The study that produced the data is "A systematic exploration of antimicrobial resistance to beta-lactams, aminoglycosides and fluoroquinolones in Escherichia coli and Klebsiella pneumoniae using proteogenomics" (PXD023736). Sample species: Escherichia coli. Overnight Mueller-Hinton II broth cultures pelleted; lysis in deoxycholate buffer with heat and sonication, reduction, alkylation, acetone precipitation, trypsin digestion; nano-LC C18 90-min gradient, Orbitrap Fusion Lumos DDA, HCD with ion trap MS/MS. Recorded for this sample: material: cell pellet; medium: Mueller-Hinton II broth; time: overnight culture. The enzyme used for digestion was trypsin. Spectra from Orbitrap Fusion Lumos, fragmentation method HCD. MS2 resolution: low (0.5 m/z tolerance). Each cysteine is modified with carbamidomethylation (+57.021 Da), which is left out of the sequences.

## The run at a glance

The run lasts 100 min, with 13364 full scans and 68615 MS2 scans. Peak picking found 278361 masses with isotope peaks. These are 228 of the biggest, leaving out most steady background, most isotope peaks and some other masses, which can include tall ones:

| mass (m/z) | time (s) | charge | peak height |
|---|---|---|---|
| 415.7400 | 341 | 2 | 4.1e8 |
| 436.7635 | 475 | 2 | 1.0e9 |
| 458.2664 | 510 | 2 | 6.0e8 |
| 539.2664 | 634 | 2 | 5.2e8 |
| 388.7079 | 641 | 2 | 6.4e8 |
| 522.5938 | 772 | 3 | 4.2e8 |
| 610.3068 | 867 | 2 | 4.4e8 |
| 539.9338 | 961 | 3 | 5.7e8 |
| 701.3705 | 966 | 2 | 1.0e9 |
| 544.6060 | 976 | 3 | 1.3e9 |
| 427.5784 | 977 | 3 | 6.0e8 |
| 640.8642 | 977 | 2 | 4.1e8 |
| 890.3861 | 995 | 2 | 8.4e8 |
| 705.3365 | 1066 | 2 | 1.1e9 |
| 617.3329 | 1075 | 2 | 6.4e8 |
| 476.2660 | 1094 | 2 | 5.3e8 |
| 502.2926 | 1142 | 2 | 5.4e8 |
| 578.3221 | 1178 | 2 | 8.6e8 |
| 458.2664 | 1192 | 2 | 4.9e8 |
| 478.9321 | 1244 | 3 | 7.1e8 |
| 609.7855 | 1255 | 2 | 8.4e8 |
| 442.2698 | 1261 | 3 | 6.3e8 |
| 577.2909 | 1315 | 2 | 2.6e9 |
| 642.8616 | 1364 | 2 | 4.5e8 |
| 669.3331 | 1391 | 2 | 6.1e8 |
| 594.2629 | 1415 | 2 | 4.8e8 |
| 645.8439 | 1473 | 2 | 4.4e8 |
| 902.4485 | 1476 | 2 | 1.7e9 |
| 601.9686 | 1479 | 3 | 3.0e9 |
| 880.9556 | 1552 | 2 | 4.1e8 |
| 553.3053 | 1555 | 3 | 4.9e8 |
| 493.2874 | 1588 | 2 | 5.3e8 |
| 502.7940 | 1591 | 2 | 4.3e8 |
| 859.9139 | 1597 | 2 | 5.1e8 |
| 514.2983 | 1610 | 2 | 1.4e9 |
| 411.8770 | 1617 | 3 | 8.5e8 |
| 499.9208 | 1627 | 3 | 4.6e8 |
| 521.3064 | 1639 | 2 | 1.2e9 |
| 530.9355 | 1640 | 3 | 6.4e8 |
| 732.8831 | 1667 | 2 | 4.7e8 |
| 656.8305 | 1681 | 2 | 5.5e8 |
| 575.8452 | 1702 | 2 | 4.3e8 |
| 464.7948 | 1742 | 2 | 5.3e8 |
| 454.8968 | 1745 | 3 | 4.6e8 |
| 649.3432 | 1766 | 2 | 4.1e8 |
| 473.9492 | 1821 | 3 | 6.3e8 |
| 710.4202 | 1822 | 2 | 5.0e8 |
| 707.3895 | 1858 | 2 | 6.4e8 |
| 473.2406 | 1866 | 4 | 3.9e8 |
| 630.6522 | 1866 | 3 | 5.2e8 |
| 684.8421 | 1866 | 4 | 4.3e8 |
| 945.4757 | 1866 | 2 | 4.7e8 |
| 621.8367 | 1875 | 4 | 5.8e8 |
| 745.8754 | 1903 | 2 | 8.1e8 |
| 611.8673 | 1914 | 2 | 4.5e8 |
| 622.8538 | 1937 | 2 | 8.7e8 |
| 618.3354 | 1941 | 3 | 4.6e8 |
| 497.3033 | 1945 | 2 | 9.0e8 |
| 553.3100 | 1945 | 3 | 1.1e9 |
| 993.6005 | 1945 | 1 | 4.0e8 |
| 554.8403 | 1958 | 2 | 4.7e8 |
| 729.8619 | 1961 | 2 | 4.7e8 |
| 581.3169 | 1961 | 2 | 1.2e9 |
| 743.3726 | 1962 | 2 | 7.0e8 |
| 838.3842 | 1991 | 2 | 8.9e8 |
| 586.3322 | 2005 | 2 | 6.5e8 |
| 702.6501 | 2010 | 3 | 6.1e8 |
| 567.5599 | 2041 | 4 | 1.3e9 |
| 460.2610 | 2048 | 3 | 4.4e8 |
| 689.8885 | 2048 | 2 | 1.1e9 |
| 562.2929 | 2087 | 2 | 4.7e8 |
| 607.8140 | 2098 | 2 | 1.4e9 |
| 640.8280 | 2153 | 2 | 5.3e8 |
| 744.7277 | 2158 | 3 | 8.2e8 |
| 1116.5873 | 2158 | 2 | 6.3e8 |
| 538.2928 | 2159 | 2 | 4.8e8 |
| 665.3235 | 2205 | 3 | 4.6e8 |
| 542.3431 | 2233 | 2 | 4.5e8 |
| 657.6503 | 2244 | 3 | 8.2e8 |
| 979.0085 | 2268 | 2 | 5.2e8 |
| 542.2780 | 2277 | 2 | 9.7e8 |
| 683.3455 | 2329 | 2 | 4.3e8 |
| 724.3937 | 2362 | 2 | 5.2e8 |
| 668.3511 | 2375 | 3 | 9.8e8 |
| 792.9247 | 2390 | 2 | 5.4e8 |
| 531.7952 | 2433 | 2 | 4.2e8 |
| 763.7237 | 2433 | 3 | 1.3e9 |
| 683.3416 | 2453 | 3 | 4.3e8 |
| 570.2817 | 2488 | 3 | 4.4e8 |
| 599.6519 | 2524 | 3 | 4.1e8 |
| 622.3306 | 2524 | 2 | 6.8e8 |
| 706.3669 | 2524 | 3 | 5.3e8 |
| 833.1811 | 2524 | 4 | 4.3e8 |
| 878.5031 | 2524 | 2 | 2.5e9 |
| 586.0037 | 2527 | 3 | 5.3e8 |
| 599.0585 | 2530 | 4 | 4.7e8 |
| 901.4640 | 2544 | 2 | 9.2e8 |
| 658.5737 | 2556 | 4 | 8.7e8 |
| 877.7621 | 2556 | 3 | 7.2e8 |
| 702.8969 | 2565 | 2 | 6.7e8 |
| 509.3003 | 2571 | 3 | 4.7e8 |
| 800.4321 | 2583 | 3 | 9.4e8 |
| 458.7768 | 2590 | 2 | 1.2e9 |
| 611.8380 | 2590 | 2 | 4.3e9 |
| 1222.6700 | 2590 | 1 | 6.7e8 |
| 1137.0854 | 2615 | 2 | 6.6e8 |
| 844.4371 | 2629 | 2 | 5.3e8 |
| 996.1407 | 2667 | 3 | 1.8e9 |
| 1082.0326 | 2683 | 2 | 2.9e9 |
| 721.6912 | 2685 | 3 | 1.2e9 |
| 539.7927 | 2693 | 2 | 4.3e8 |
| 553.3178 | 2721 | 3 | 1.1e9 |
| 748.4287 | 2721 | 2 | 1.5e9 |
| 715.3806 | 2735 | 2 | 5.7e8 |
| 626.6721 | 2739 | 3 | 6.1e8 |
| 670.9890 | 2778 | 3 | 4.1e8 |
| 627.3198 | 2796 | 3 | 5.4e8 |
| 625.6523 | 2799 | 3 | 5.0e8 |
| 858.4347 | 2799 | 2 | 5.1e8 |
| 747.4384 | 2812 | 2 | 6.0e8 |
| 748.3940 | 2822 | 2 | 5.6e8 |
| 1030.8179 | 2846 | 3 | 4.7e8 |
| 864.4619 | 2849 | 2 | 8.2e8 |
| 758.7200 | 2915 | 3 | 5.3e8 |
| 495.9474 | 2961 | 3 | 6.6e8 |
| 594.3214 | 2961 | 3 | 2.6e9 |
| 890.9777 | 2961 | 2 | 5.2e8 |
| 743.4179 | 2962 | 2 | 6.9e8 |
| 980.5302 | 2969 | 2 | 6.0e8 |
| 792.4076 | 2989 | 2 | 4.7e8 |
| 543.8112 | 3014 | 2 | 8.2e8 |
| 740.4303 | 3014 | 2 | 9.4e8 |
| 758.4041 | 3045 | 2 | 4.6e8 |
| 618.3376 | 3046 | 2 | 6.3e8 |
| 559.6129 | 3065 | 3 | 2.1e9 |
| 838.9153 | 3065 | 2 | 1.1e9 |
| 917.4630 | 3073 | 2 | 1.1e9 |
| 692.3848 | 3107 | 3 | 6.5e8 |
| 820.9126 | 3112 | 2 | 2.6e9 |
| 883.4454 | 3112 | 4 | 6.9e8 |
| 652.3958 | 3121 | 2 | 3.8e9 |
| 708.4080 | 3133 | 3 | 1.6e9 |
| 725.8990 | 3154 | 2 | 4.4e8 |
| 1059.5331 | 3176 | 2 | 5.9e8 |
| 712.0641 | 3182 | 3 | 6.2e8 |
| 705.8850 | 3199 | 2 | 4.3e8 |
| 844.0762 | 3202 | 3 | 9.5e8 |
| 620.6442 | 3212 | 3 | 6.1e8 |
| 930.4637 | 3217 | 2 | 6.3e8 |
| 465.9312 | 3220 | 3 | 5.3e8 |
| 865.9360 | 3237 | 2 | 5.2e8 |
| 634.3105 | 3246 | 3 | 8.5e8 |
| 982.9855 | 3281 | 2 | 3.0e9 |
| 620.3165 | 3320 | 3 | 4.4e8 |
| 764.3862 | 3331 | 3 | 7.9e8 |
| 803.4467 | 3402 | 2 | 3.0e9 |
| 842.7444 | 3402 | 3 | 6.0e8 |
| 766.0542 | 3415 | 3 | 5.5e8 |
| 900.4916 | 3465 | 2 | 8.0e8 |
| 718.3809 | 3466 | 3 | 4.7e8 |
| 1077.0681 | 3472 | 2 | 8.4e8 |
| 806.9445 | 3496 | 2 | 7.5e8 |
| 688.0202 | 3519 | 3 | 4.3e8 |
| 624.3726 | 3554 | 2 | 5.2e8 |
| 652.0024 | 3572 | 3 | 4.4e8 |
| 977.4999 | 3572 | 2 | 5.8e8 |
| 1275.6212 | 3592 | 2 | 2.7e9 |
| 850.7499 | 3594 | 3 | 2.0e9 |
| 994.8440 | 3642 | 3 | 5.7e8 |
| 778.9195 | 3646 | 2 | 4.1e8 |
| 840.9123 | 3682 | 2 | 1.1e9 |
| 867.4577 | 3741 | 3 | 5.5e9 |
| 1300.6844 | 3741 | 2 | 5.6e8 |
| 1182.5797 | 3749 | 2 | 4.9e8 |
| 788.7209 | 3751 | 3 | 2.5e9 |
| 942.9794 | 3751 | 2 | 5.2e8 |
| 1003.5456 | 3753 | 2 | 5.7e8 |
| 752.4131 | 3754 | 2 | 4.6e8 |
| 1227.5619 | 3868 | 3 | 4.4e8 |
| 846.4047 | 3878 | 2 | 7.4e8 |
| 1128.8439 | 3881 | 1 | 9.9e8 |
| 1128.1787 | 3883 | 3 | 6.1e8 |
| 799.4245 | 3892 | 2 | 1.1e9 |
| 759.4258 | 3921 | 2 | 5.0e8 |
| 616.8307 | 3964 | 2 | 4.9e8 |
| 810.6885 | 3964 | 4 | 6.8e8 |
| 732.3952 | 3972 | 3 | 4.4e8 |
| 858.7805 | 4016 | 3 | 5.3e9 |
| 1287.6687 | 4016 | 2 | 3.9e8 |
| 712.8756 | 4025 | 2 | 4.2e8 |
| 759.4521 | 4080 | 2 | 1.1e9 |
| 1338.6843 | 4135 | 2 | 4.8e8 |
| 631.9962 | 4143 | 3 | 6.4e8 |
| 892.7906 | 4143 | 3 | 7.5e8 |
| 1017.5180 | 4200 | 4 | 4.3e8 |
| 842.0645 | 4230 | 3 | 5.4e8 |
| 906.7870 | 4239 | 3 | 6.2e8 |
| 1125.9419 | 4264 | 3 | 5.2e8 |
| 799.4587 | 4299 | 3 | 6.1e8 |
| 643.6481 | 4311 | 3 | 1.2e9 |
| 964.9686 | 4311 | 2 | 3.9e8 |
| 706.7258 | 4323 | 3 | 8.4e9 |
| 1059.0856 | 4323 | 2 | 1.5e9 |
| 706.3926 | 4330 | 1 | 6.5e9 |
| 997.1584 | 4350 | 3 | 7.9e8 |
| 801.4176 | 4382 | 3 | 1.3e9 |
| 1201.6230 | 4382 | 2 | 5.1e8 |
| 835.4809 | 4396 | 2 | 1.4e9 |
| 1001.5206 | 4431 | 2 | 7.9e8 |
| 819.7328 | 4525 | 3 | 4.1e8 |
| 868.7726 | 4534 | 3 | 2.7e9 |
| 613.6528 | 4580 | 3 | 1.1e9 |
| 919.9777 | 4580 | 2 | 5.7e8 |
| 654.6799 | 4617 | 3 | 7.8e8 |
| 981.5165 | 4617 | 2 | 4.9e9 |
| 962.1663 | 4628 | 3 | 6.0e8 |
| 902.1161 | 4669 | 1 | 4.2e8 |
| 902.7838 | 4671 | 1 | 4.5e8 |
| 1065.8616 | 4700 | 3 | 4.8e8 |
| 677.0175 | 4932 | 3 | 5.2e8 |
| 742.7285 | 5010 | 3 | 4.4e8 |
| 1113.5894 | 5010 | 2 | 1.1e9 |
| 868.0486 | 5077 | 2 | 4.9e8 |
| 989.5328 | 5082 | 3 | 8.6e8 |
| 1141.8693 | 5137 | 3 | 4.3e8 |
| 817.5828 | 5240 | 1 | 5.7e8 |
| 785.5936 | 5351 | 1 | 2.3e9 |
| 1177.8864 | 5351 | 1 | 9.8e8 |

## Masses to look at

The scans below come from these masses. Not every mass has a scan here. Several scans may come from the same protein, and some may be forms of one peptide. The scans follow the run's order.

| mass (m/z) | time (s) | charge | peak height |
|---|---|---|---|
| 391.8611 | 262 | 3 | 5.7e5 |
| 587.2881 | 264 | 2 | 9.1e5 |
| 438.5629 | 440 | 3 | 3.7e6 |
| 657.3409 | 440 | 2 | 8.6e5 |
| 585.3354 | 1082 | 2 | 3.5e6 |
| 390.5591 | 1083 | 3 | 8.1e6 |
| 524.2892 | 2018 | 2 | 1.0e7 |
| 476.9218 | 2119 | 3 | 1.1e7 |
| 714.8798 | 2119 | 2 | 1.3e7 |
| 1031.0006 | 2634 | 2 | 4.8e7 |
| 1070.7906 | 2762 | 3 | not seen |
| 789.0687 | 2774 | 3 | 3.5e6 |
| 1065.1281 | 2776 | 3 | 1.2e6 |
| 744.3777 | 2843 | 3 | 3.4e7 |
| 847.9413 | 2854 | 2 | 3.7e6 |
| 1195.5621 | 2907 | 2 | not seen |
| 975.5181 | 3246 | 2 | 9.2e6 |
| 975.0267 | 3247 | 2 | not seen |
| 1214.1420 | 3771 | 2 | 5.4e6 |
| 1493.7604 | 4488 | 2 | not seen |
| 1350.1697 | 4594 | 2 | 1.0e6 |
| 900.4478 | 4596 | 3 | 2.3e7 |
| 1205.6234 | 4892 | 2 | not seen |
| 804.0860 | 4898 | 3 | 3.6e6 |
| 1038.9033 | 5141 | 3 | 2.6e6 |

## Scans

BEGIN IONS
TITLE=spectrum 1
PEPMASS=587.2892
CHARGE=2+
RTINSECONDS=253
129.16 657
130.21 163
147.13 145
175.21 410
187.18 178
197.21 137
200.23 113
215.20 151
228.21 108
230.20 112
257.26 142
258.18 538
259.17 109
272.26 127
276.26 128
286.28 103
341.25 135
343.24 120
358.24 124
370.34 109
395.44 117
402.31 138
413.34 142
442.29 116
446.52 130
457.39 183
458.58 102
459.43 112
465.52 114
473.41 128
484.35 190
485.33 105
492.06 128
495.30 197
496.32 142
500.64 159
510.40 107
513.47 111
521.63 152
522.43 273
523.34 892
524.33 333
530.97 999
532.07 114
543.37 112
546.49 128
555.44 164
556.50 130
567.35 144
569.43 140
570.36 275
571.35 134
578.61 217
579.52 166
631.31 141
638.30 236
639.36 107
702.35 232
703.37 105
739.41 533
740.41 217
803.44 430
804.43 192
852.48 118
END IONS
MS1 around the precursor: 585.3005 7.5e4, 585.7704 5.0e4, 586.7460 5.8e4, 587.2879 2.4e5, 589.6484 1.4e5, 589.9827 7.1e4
Assignments: b2+ 129.16, y1+ 175.21, a3+ 230.20, b3+ 258.18, y2+ 276.26, a4+ 343.24, y7++ 402.31, y3+ 413.34, y4+ 484.35, y9++ 523.34, b6+ 543.37, precursor-H2O++ 578.61, y5+ 631.31, y6+ 702.35, y6+ 13C 703.37, y7+ 803.44, y7+ 13C 804.43
Best candidate: AGEITAM(ox)AHTR
Confidence in the match: firm
Other possibilities: nothing close
Protein: Xaa-Pro aminopeptidase (pepP, P15034)

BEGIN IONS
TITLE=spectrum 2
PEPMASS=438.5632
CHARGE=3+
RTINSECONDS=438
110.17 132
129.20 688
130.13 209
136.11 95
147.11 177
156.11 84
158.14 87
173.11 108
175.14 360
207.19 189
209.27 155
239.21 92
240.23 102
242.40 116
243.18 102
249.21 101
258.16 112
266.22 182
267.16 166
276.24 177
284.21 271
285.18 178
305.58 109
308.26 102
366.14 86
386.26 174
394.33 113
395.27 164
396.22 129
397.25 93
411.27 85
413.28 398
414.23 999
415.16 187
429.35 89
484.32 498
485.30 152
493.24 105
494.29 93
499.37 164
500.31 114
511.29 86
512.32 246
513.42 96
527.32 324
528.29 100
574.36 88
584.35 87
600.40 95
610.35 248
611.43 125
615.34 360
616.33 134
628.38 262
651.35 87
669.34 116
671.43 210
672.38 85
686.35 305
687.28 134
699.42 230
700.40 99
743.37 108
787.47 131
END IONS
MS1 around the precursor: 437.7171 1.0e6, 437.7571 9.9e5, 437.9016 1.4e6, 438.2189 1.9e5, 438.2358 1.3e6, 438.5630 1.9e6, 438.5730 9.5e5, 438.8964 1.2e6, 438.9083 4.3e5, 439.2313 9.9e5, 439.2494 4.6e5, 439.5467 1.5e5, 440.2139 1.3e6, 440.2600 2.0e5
Relative to scan 1, this peptide measures about 140.10 Da heavier. The peaks in common include scan 1's y1+, y2+, y3+ and y4+.
Assignments: imm H 110.17, a1+ 129.20, y1-NH3+ 158.14, y1+ 175.14, y2-H2O+ 258.16, y2+ 276.24, y7++ 394.33, y3-H2O+ 395.27, y3+ 413.28, b4+ 414.23, b4+ 13C 415.16, y4+ 484.32, y4+ 13C 485.30, a5+ 499.37, b5+ 527.32, b5+ 13C 528.29, b6-H2O+ 610.35, b6-H2O+ 13C 611.43, y5+ 615.34, y5+ 13C 616.33, b6+ 628.38, y6+ 686.35, y6+ 13C 687.28, b7+ 699.42, b7+ 13C 700.40, y7+ 787.47
Best candidate: RAGEITAMAHTR
Confidence in the match: firm
Other possibilities: nothing close
Protein: Xaa-Pro aminopeptidase (pepP, P15034)

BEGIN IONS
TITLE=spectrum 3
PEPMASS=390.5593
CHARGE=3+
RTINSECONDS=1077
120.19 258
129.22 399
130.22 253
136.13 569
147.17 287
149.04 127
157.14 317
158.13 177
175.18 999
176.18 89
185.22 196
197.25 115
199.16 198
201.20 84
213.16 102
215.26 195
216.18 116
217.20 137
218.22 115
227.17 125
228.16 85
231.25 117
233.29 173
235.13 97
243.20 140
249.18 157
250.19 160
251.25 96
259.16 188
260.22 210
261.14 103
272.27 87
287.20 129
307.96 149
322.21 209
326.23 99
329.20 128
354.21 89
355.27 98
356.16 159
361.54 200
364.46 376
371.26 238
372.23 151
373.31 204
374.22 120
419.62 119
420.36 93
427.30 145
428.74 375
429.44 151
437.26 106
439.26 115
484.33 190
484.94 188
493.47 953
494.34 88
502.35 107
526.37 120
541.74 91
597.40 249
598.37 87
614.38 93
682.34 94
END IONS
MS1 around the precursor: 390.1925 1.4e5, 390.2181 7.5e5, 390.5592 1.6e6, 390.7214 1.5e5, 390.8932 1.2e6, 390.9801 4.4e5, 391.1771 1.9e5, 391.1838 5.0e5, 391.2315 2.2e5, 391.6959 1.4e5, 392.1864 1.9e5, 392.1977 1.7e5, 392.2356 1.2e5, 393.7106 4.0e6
Assignments: a2+ or y1-H2O+ 157.14, y1+ 175.18, b2+ 185.22, y5++ 307.96, y6++ 364.46, y7++ 428.74, y8++ 493.47, y9++ 541.74, y5+ 614.38
Best candidate: SPEEIAVLRR
Confidence in the match: firm
Other possibilities: nothing close
Protein: Xaa-Pro aminopeptidase (pepP, P15034)

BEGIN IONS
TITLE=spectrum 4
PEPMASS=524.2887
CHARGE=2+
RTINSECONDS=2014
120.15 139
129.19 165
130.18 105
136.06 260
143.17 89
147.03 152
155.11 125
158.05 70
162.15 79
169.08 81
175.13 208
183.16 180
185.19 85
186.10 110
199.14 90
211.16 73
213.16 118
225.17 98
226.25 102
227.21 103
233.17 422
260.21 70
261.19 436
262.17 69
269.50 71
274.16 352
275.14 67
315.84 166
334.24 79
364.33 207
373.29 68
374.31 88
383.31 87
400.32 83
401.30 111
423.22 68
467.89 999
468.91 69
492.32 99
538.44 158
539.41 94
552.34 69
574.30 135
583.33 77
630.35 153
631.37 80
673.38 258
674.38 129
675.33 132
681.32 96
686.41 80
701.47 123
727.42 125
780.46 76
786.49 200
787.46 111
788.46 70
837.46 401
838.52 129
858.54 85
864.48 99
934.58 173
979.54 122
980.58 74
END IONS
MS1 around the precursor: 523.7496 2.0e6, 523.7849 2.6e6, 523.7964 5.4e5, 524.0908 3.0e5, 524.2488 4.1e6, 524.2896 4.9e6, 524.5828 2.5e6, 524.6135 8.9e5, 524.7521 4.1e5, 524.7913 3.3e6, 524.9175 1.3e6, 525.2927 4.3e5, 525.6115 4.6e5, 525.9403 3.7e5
Assignments: y1-H2O+ 129.19, imm Y 136.06, y1+ 147.03, a2+ 183.16, b2+ 211.16, y2+ 260.21, y3+ 423.22, y8++ 467.89, y4+ 552.34, y5+ 681.32, y6+ 780.46, y7+ 837.46, y7+ 13C 838.52, y8+ 934.58
Best candidate: LPGVEEYIK
Confidence in the match: firm
Other possibilities: nothing close
Protein: Selenide, water dikinase (selD, P66794)

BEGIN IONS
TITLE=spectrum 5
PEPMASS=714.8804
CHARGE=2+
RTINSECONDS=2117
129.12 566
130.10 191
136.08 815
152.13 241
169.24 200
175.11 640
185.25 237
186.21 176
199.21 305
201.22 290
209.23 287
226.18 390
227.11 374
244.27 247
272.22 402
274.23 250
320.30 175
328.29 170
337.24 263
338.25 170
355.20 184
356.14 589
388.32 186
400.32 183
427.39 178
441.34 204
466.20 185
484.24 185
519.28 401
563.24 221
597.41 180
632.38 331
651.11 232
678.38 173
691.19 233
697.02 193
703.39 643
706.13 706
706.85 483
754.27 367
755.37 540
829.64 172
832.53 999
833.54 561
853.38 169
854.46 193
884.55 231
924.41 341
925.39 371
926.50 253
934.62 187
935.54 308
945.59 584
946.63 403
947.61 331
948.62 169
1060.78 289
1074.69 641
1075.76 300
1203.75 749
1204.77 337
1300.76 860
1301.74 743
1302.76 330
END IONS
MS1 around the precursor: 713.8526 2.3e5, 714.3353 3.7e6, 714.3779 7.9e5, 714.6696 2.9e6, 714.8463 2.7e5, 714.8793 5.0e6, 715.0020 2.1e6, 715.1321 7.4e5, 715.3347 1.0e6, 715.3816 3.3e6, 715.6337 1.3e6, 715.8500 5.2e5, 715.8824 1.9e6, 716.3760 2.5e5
Assignments: y1+ 175.11, b2-NH3+ 209.23, b2+ 226.18, b3-H2O+ 337.24, b3+ 355.20, y4+ 388.32, b4-H2O+ 466.20, b4+ 484.24, y5+ 519.28, b5+ 597.41, y6+ 632.38, y12++ 651.11, y7+ 703.39, precursor-H2O++ 706.13, y8+ 832.53, y8+ 13C 833.54, y9+ 945.59, y9+ 13C 946.63, y10+ 1074.69, y10+ 13C 1075.76, y11+ 1203.75, y11+ 13C 1204.77, y12+ 1300.76, y12+ 13C 1301.74
Best candidate: KPEEIEALMAAAR
Confidence in the match: firm
Other possibilities: nothing close
Protein: a variant or close relative of Xaa-Pro aminopeptidase (pepP, P15034)

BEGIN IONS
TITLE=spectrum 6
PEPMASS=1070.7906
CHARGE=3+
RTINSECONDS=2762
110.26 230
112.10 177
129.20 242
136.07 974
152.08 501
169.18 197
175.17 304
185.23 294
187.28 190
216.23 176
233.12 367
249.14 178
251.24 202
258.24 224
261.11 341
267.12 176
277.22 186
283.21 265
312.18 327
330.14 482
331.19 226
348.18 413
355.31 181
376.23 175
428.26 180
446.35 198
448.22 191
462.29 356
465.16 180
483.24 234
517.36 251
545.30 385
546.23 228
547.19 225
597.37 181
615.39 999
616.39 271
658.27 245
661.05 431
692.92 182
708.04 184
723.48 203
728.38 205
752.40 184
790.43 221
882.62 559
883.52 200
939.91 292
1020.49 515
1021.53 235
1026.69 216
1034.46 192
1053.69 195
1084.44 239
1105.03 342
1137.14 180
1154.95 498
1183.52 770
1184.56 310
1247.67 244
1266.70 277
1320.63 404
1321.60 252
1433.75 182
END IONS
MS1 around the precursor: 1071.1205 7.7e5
Assignments: -
Best candidate: unidentified

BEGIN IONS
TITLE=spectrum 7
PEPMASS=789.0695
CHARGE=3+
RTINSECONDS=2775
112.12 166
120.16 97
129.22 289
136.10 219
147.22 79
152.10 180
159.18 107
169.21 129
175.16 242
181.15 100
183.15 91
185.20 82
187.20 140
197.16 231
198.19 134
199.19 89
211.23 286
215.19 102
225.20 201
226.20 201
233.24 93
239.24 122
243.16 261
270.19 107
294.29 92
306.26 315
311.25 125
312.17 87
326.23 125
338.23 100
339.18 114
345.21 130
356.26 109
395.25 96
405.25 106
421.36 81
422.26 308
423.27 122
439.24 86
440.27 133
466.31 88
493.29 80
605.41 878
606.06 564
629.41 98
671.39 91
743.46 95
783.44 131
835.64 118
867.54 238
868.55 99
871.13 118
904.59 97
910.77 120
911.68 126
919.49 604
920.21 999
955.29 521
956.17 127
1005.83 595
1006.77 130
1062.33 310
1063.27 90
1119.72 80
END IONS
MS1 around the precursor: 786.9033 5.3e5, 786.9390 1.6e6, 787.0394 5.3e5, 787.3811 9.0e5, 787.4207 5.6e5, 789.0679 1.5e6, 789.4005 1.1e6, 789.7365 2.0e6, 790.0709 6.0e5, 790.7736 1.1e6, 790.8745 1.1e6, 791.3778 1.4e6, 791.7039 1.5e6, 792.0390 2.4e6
Assignments: imm W 159.18, y1+ 175.16, a2+ 215.19, b2-H2O+ 225.20, b2+ 243.16, y2+ 306.26, b3-H2O+ 338.23, b3-NH3+ 339.18, b3+ 356.26, b4-H2O+ 439.24, b4-NH3+ 440.27, y9++ 605.41, y5+ 671.39, precursor-H2O+++ 783.44, y13++ 835.64, y7+ 867.54, y7+ 13C 868.55, y14++ 871.13, y15++ 919.49, y16++ 955.29, y17++ 1005.83, y18++ 1062.33
Best candidate: QNLTAPATMIDWRPVVHEMR
Confidence in the match: firm
Other possibilities: nothing close
Protein: Xaa-Pro aminopeptidase (pepP, P15034)

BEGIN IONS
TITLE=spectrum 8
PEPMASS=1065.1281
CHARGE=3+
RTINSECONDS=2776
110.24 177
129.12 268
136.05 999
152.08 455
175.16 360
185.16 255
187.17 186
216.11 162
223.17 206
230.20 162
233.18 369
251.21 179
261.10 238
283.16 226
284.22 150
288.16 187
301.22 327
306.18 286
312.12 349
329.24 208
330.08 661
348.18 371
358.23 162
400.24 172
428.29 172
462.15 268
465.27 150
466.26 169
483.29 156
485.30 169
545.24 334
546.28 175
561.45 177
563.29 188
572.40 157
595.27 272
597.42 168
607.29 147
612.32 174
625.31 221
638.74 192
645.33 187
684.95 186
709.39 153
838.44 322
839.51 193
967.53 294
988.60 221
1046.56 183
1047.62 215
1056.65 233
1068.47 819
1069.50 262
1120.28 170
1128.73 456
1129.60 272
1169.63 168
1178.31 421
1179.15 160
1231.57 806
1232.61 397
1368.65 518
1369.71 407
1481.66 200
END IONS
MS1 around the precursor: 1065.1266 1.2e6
Assignments: imm H 110.24, imm Y 136.05, y1+ 175.16, a2+ 233.18, b2+ 261.10, y2-H2O+ 288.16, y2+ 306.18, b3+ 348.18, a4+ 483.29, y4+ 595.27, b5-H2O+ 607.29, b5+ 625.31, y10++ 684.95, b6-NH3+ 709.39, y6+ 838.44, y7+ or a9+ 967.53, y17-H2O++ 1047.62, y17++ 1056.65, y8+ 1068.47, y8+ 13C 1069.50, y19++ 1128.73, y20++ 1178.31, y9+ 1231.57, y9+ 13C 1232.61, y10+ 1368.65, y10+ 13C 1369.71, y11+ 1481.66
Best candidate: YPSYNTIVGSGENGCILHYTENECEMR
Confidence in the match: firm
Other possibilities: nothing close
Protein: Xaa-Pro aminopeptidase (pepP, P15034)

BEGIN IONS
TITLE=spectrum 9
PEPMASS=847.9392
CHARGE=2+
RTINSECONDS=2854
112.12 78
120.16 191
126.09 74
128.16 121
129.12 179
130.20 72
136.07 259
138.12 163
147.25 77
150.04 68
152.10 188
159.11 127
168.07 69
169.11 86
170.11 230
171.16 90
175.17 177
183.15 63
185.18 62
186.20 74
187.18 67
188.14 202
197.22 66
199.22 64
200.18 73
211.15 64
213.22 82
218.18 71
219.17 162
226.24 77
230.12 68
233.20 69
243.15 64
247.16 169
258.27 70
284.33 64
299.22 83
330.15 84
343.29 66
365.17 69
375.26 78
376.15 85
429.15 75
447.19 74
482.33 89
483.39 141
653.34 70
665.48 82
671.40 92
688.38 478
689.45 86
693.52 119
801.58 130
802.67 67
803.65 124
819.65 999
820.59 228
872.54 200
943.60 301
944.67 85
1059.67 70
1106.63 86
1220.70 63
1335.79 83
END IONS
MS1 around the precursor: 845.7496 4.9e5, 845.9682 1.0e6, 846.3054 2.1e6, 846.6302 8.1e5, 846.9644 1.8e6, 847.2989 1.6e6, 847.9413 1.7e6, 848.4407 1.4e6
Assignments: imm F 120.16, imm Y 136.07, y1+ 175.17, a2+ 219.17, b2-NH3+ 230.12, b2+ 247.16, b3-NH3+ 343.29, y3+ 375.26, y6-NH3+ 671.40, y6+ 688.38, y6+ 13C 689.45, y7+ 801.58, y7+ 13C 802.67, y8+ 872.54, y9+ 943.60, y9+ 13C 944.67, y10+ 1106.63, y11+ 1220.70, y12+ 1335.79
Best candidate: VFIDNYAAIPSESIR
Confidence in the match: firm
Other possibilities: nothing close
Protein: Uncharacterized protein YdhS (ydhS, P77148)

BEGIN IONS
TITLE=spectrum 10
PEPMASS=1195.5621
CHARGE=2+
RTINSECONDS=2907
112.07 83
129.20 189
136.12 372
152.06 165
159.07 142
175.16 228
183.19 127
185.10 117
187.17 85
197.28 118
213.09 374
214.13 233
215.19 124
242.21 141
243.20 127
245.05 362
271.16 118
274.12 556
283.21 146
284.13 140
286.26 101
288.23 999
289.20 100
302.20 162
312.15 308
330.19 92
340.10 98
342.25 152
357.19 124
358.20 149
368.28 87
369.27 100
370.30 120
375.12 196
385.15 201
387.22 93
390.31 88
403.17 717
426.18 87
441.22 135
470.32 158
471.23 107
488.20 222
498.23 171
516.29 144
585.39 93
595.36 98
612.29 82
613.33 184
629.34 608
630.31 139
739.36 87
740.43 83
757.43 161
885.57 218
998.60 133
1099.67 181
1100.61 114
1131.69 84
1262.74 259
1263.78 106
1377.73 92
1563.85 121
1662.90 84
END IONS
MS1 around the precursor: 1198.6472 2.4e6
Assignments: imm Y 136.12, b2+ 159.07, y1+ 175.16, y2-NH3+ 271.16, b3+ 274.12, y2+ 288.23, a4+ 375.12, b4-H2O+ 385.15, b4+ or y3+ 403.17, a5+ 488.20, b5-H2O+ 498.23, b5+ 516.29, a6+ 585.39, b6-H2O+ 595.36, y5-NH3+ 612.29, b6+ 613.33, y5+ 629.34, y5+ 13C 630.31, y6-H2O+ 739.36, y6+ 757.43, y7+ 885.57, y8+ 998.60, y9+ 1099.67, y9+ 13C 1100.61, y10+ 1262.74, y10+ 13C 1263.78, y11+ 1377.73, y13+ 1563.85, y14+ 1662.90
Best candidate: TGDEIPDVGEDYTLQQPEDIR
Confidence in the match: good
Other possibilities: nothing close
Protein: Uncharacterized protein YdhS (ydhS, P77148)

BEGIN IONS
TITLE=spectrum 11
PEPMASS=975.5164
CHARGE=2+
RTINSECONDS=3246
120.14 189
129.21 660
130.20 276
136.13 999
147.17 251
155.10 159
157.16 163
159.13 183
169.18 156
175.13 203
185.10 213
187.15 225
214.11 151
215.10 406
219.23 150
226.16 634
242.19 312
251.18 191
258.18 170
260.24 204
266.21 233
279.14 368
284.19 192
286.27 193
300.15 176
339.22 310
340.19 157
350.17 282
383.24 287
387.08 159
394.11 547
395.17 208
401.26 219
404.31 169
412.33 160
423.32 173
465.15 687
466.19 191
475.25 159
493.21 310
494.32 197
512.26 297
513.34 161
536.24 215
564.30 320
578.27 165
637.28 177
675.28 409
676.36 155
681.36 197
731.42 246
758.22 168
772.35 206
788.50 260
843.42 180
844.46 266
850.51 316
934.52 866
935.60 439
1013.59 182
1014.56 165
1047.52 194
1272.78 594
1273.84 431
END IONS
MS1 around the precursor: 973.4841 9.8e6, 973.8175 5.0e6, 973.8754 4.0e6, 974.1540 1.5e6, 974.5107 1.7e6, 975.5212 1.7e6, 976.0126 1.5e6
Assignments: y1-H2O+ 129.21, imm Y 136.13, y1+ 147.17, a2+ 187.15, b2+ 215.10, y2-H2O+ 242.19, y2+ 260.24, a3+ 350.17, y3+ 423.32, b4-H2O+ 475.25, b4+ 493.21, a5+ 536.24, b5+ 564.30, y5+ 681.36, y8+ 934.52, y8+ 13C 935.60, y9+ 1047.52, y11+ 1272.78, y11+ 13C 1273.84
Best candidate: VDYDAIPKLPGVEEYIK with an M+1 precursor
Confidence in the match: firm
Other possibilities: nothing close
Protein: Selenide, water dikinase (selD, P66794)

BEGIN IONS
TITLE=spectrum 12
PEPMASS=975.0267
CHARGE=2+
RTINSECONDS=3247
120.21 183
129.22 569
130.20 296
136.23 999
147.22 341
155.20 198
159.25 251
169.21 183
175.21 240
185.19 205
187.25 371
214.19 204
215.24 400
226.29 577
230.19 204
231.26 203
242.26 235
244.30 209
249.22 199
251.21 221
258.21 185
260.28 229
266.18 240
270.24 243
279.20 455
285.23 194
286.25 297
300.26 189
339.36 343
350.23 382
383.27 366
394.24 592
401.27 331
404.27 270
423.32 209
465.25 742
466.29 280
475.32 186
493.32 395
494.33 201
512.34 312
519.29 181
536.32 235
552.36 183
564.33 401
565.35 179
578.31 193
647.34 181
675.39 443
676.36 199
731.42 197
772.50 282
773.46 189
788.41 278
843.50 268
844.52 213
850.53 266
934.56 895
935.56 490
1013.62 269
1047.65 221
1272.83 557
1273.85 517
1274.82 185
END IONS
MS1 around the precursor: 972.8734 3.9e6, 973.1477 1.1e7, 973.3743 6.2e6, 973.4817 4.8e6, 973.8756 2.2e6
Compared with scan 4, this peptide measures about 901.48 Da heavier. The peaks in common include that scan's y1+, y2+, y3+, y4+ and y8+.
Assignments: y1-H2O+ 129.22, imm Y 136.23, y1+ 147.22, a2+ 187.25, b2+ 215.24, y2-H2O+ 242.26, y2+ 260.28, a3+ 350.23, y3+ 423.32, a4+ 465.25, b4-H2O+ 475.32, b4+ 493.32, a5+ 536.32, y4+ 552.36, b5+ 564.33, b5+ 13C 565.35, y8+ 934.56, y8+ 13C 935.56, y9+ 1047.65, y11+ 1272.83, y11+ 13C 1273.85
Best candidate: VDYDAIPKLPGVEEYIK
Confidence in the match: good
Other possibilities: nothing close
Protein: Selenide, water dikinase (selD, P66794)

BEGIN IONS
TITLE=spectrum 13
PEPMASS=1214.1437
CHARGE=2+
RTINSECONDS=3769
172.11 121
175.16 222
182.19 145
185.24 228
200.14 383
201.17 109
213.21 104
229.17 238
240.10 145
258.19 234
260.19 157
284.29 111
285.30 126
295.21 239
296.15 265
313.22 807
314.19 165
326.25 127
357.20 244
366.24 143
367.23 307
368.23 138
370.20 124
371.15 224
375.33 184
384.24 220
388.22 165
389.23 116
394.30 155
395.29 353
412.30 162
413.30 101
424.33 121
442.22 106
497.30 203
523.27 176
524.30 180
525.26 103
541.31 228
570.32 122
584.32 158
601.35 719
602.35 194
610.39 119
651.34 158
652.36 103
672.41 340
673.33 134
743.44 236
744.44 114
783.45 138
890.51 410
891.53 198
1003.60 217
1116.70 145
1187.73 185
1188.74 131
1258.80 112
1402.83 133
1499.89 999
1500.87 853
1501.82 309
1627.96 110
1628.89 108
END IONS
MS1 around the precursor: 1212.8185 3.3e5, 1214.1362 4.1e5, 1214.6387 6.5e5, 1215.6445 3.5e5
Assignments: a2+ 172.11, y1+ 175.16, b2-H2O+ 182.19, b2+ 200.14, y2-H2O+ 258.19, a3+ 285.30, b3-H2O+ 295.21, b3-NH3+ 296.15, b3+ 313.22, y3-H2O+ 357.20, y3+ 375.33, a4+ 384.24, b4-H2O+ 394.30, b4-NH3+ 395.29, b4+ 412.30, b5-H2O+ 523.27, b5-NH3+ 524.30, b5+ 541.31, y5-NH3+ 584.32, y5+ 601.35, y5+ 13C 602.35, b6-H2O+ 651.34, y6+ 672.41, y6+ 13C 673.33, y7+ 743.44, y7+ 13C 744.44, b7-NH3+ 783.45, y8+ 890.51, y8+ 13C 891.53, y9+ 1003.60, y10+ 1116.70, y11+ 1187.73, y11+ 13C 1188.74, y12+ 1258.80, y14+ 1402.83, y15+ 1499.89, y15+ 13C 1500.87, y16+ 1627.96, y16+ 13C 1628.89
Best candidate: QALVEQMQPGSAALIFAAPEVTR
Confidence in the match: firm
Other possibilities: nothing close
Protein: Xaa-Pro aminopeptidase (pepP, P15034)

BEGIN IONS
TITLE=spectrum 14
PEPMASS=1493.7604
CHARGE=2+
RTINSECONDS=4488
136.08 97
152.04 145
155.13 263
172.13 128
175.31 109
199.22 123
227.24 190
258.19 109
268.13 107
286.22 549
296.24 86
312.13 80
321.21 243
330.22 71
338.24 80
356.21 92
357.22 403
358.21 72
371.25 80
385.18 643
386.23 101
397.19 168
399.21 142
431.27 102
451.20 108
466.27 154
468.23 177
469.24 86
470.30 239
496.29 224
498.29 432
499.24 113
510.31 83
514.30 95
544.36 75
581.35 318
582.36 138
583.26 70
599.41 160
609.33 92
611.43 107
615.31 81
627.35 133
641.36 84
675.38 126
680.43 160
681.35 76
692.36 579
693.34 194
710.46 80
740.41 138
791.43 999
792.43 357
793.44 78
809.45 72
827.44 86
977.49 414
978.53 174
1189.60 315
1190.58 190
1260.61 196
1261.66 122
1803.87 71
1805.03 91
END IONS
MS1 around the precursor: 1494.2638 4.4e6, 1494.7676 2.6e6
Assignments: imm Y 136.08, y1+ 175.31, a2+ 199.22, b2+ 227.24, y2-NH3+ 321.21, y2+ or b3-H2O+ 338.24, b3+ 356.21, y3+ 466.27, b5+ 510.31, b6+ 641.36, y5-NH3+ 675.38, y5+ 692.36, y5+ 13C 693.34, b7+ 740.41, y6+ 791.43, y6+ 13C 792.43, y8+ 977.49, y8+ 13C 978.53, y10+ 1189.60, y10+ 13C 1190.58, y11+ 1260.61, y16+ 1803.87, y16+ 13C 1805.03
Best candidate: ILEPGMVLTVEPGLYIAPDADVPEQYR with an M+1 precursor
Confidence in the match: fair
Other possibilities: nothing close
Protein: a variant or close relative of Xaa-Pro aminopeptidase (pepP, P15034), if the peptide is right

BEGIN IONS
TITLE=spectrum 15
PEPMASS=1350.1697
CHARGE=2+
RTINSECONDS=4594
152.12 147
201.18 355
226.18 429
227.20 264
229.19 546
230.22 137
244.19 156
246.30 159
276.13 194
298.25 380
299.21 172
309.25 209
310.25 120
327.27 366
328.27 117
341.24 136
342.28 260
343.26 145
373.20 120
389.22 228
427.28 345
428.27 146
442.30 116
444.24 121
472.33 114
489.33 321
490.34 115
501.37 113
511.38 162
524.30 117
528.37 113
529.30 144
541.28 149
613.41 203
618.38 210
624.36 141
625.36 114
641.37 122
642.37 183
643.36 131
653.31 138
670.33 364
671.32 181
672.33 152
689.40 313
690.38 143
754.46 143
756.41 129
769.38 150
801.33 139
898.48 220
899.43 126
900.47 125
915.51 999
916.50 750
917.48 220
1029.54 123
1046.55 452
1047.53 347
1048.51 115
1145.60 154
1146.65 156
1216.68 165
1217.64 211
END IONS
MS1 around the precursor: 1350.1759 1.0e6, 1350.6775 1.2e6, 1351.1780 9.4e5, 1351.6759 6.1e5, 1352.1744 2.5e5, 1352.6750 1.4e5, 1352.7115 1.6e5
Assignments: a2+ 201.18, b2+ 229.19, y2+ 246.30, b3+ 342.28, y4-NH3+ 472.33, y4+ 489.33, y4+ 13C 490.34, y5+ 618.38, y6+ 689.40, y6+ 13C 690.38, y8-NH3+ 898.48, y8-NH3+ 13C 899.43, y8+ 915.51, y8+ 13C 916.50, y9-NH3+ 1029.54, y9+ 1046.55, y9+ 13C 1047.53, y10+ 1145.60, y11+ 1216.68
Best candidate: DLLCDPQTSGGLLLAVMPEAENEVK
Confidence in the match: good
Other possibilities: nothing close
Protein: Selenide, water dikinase (selD, P66794)

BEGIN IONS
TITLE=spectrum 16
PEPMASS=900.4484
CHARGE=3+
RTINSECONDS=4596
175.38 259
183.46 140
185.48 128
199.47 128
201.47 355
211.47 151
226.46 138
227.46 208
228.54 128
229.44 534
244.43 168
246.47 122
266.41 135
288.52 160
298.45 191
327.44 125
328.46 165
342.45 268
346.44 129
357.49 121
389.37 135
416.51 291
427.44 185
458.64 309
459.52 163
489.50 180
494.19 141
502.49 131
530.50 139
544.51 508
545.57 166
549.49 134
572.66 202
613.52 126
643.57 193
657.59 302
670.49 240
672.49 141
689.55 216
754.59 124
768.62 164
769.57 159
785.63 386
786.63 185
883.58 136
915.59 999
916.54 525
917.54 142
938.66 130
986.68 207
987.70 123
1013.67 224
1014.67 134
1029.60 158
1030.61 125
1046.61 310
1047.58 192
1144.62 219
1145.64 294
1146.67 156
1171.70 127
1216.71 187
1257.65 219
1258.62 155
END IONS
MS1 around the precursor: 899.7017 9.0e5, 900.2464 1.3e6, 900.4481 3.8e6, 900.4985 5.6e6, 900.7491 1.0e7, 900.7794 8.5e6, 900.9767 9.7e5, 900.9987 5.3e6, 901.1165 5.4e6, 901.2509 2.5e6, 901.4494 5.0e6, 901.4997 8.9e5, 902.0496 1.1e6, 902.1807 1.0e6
Same neutral mass as scan 15, in a different charge state and at about the same time. Shared peaks include scan 15's b3+, y4+, y6+, y8+, y9+, y10+ and y11+.
Assignments: b3+ 342.45, y8++ 458.64, y4+ 489.50, b4+ 502.49, b10++ 544.51, y6+ 689.55, y8+ 915.59, y8+ 13C 916.54, y9-NH3+ 1029.60, y9+ 1046.61, y9+ 13C 1047.58, b11+ 1144.62, y10+ 1145.64, y10+ 13C 1146.67, y11+ 1216.71, b12+ 1257.65, b12+ 13C 1258.62
Best candidate: DLLCDPQTSGGLLLAVMPEAENEVK
Confidence in the match: firm
Other possibilities: nothing close
Protein: Selenide, water dikinase (selD, P66794)

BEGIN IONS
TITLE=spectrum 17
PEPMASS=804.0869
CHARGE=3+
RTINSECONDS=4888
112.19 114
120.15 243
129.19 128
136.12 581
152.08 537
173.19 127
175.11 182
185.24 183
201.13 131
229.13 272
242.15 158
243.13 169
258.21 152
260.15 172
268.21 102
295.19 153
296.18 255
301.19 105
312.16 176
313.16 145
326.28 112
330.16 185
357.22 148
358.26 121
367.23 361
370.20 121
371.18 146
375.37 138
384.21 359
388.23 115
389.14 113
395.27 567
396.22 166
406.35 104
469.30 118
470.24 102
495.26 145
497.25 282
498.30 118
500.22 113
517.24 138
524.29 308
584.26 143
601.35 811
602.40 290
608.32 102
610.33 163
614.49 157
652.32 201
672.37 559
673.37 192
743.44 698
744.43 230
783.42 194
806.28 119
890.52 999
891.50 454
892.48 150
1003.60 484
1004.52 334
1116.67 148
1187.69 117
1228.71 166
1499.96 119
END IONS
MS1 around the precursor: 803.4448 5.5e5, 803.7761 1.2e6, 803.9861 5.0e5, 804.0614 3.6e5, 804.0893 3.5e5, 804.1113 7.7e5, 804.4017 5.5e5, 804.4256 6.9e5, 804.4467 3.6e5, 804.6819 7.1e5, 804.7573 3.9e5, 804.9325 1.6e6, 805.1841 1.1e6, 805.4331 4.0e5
Compared with scan 13, the neutral mass is about 17.03 Da lighter. Shared peaks include that scan's y5+, y6+, y7+, y8+, y9+, y10+, y11+ and y15+. Shifted by that mass: that scan's b3+ to 296.18, b4+ to 395.27, b5+ to 524.29.
Assignments: b1+ 112.19, imm F 120.15, y1+ 175.11, y2-H2O+ 258.21, a3+ 268.21, b3+ 296.18, y5++ 301.19, y3-H2O+ 357.22, y3+ 375.37, b4+ 395.27, b4+ 13C 396.22, b5+ 524.29, y5-NH3+ 584.26, y5+ 601.35, y5+ 13C 602.40, b6+ 652.32, y6+ 672.37, y7+ 743.44, y7+ 13C 744.43, b7+ 783.42, y8+ 890.52, y8+ 13C 891.50, y9+ 1003.60, y9+ 13C 1004.52, y10+ 1116.67, y11+ 1187.69, y15+ 1499.96
Best candidate: (pyro)-QALVEQMQPGSAALIFAAPEVTR
Confidence in the match: firm
Other possibilities: nothing close
Protein: Xaa-Pro aminopeptidase (pepP, P15034)

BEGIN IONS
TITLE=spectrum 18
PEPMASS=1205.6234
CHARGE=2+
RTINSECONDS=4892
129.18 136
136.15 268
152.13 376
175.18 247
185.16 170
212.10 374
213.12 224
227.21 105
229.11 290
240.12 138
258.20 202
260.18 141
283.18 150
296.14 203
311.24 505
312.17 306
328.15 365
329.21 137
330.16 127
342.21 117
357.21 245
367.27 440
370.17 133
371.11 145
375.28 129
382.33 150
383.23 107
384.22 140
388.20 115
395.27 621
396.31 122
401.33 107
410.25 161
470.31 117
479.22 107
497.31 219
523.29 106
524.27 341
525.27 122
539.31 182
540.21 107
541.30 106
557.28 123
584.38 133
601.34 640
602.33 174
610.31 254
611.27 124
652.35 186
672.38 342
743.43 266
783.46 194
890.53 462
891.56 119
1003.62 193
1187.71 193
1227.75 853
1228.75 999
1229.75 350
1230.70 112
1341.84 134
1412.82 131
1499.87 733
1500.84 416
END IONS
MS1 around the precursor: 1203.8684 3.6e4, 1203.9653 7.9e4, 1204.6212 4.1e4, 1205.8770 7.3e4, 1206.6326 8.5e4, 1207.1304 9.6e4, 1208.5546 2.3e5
The same neutral mass as scan 17, in a different charge state and at about the same time. Recurring here: scan 17's y3+, y5+, y6+, y7+, y8+, y9+, y11+ and y15+.
Assignments: y1+ 175.18, y2-H2O+ 258.20, b3+ 296.14, y3-H2O+ 357.21, a4+ 367.27, y3+ 375.28, b4+ 395.27, b4+ 13C 396.31, b5+ 524.27, b5+ 13C 525.27, y5-NH3+ 584.38, y5+ 601.34, y5+ 13C 602.33, b6+ 652.35, y6+ 672.38, y7+ 743.43, b7+ 783.46, y8+ 890.53, y8+ 13C 891.56, y9+ 1003.62, y11+ 1187.71, y15+ 1499.87, y15+ 13C 1500.84
Best candidate: (pyro)-QALVEQMQPGSAALIFAAPEVTR
Confidence in the match: firm
Other possibilities: nothing close
Protein: Xaa-Pro aminopeptidase (pepP, P15034)

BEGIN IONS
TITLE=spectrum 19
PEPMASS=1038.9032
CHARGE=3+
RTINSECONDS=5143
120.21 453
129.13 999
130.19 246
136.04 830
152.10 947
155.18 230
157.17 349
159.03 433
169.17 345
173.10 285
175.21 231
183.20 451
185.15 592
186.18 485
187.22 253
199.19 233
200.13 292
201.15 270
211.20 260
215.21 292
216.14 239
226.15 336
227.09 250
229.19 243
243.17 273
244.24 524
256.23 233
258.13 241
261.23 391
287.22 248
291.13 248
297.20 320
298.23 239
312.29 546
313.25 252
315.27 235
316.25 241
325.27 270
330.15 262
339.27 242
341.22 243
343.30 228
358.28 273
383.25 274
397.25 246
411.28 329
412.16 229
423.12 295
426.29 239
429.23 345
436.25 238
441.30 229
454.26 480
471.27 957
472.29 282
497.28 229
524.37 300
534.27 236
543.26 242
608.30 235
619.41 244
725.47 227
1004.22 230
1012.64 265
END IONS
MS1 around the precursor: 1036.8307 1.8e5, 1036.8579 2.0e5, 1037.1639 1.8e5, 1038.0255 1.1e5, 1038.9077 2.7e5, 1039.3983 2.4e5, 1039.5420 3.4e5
Assignments: imm F 120.21, y1-H2O+ 129.13, a2+ 157.17, imm W 159.03, b2+ 185.15, y2-H2O+ 243.17, b3+ 256.23, y2+ 261.23, b4-H2O+ 339.27, b5-H2O+ or y4-NH3+ 454.26, y4+ 471.27, b6+ 543.26, b8-H2O+ 725.47
Best candidate: IAATN(deam)AISDIFAM(ox)GGKPIMAIAILGWPINK
Confidence in the match: speculative
Other possibilities: IAATNAISDIFAM(ox)GGKPIMAIAILGWPINK with an M+1 precursor, speculative
Protein: Selenide, water dikinase (selD, P66794), if the peptide is right

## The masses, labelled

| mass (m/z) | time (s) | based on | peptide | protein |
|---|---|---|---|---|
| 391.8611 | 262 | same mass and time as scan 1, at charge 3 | AGEITAM(ox)AHTR | pepP |
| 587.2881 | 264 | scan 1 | AGEITAM(ox)AHTR | pepP |
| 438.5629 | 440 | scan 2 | RAGEITAMAHTR | pepP |
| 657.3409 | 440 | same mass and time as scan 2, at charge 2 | RAGEITAMAHTR | pepP |
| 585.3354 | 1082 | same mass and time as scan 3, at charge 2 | SPEEIAVLRR | pepP |
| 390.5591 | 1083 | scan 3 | SPEEIAVLRR | pepP |
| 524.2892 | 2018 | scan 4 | LPGVEEYIK | selD |
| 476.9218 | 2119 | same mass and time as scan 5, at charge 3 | KPEEIEALMAAAR | a variant or close relative of pepP |
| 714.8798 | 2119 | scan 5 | KPEEIEALMAAAR | a variant or close relative of pepP |
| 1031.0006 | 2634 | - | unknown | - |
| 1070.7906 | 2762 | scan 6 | unknown | - |
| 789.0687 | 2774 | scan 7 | QNLTAPATMIDWRPVVHEMR | pepP |
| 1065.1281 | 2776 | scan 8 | YPSYNTIVGSGENGCILHYTENECEMR | pepP |
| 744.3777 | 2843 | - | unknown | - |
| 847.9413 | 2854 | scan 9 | VFIDNYAAIPSESIR | ydhS |
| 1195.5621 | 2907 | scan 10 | TGDEIPDVGEDYTLQQPEDIR | ydhS |
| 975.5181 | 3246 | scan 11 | VDYDAIPKLPGVEEYIK with an M+1 precursor | selD |
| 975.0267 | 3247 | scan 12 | VDYDAIPKLPGVEEYIK | selD |
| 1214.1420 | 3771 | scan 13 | QALVEQMQPGSAALIFAAPEVTR | pepP |
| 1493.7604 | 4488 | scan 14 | ILEPGMVLTVEPGLYIAPDADVPEQYR with an M+1 precursor (uncertain) | a variant or close relative of pepP, if the peptide is right |
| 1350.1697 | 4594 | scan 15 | DLLCDPQTSGGLLLAVMPEAENEVK | selD |
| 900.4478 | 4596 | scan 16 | DLLCDPQTSGGLLLAVMPEAENEVK | selD |
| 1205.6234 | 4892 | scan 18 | (pyro)-QALVEQMQPGSAALIFAAPEVTR | pepP |
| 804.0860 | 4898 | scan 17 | (pyro)-QALVEQMQPGSAALIFAAPEVTR | pepP |
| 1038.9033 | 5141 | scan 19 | IAATN(deam)AISDIFAM(ox)GGKPIMAIAILGWPINK (only a guess) | selD, if the peptide is right |

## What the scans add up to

- Scans 1, 2, 3, 5, 7, 8, 13, 17 and 18: 7 peptides of Xaa-Pro aminopeptidase (pepP, P15034) or of its close relatives. Scan 14 may belong here too.
- Scans 4, 11, 12, 15 and 16: 3 peptides of Selenide, water dikinase (selD, P66794). These scans cover residues 250-266 and 294-318 of its 347 residues. Scan 19 may belong here too.
- Scans 9 and 10: 2 peptides of Uncharacterized protein YdhS (ydhS, P77148). These scans cover residues 382-396 and 465-485 of its 534 residues.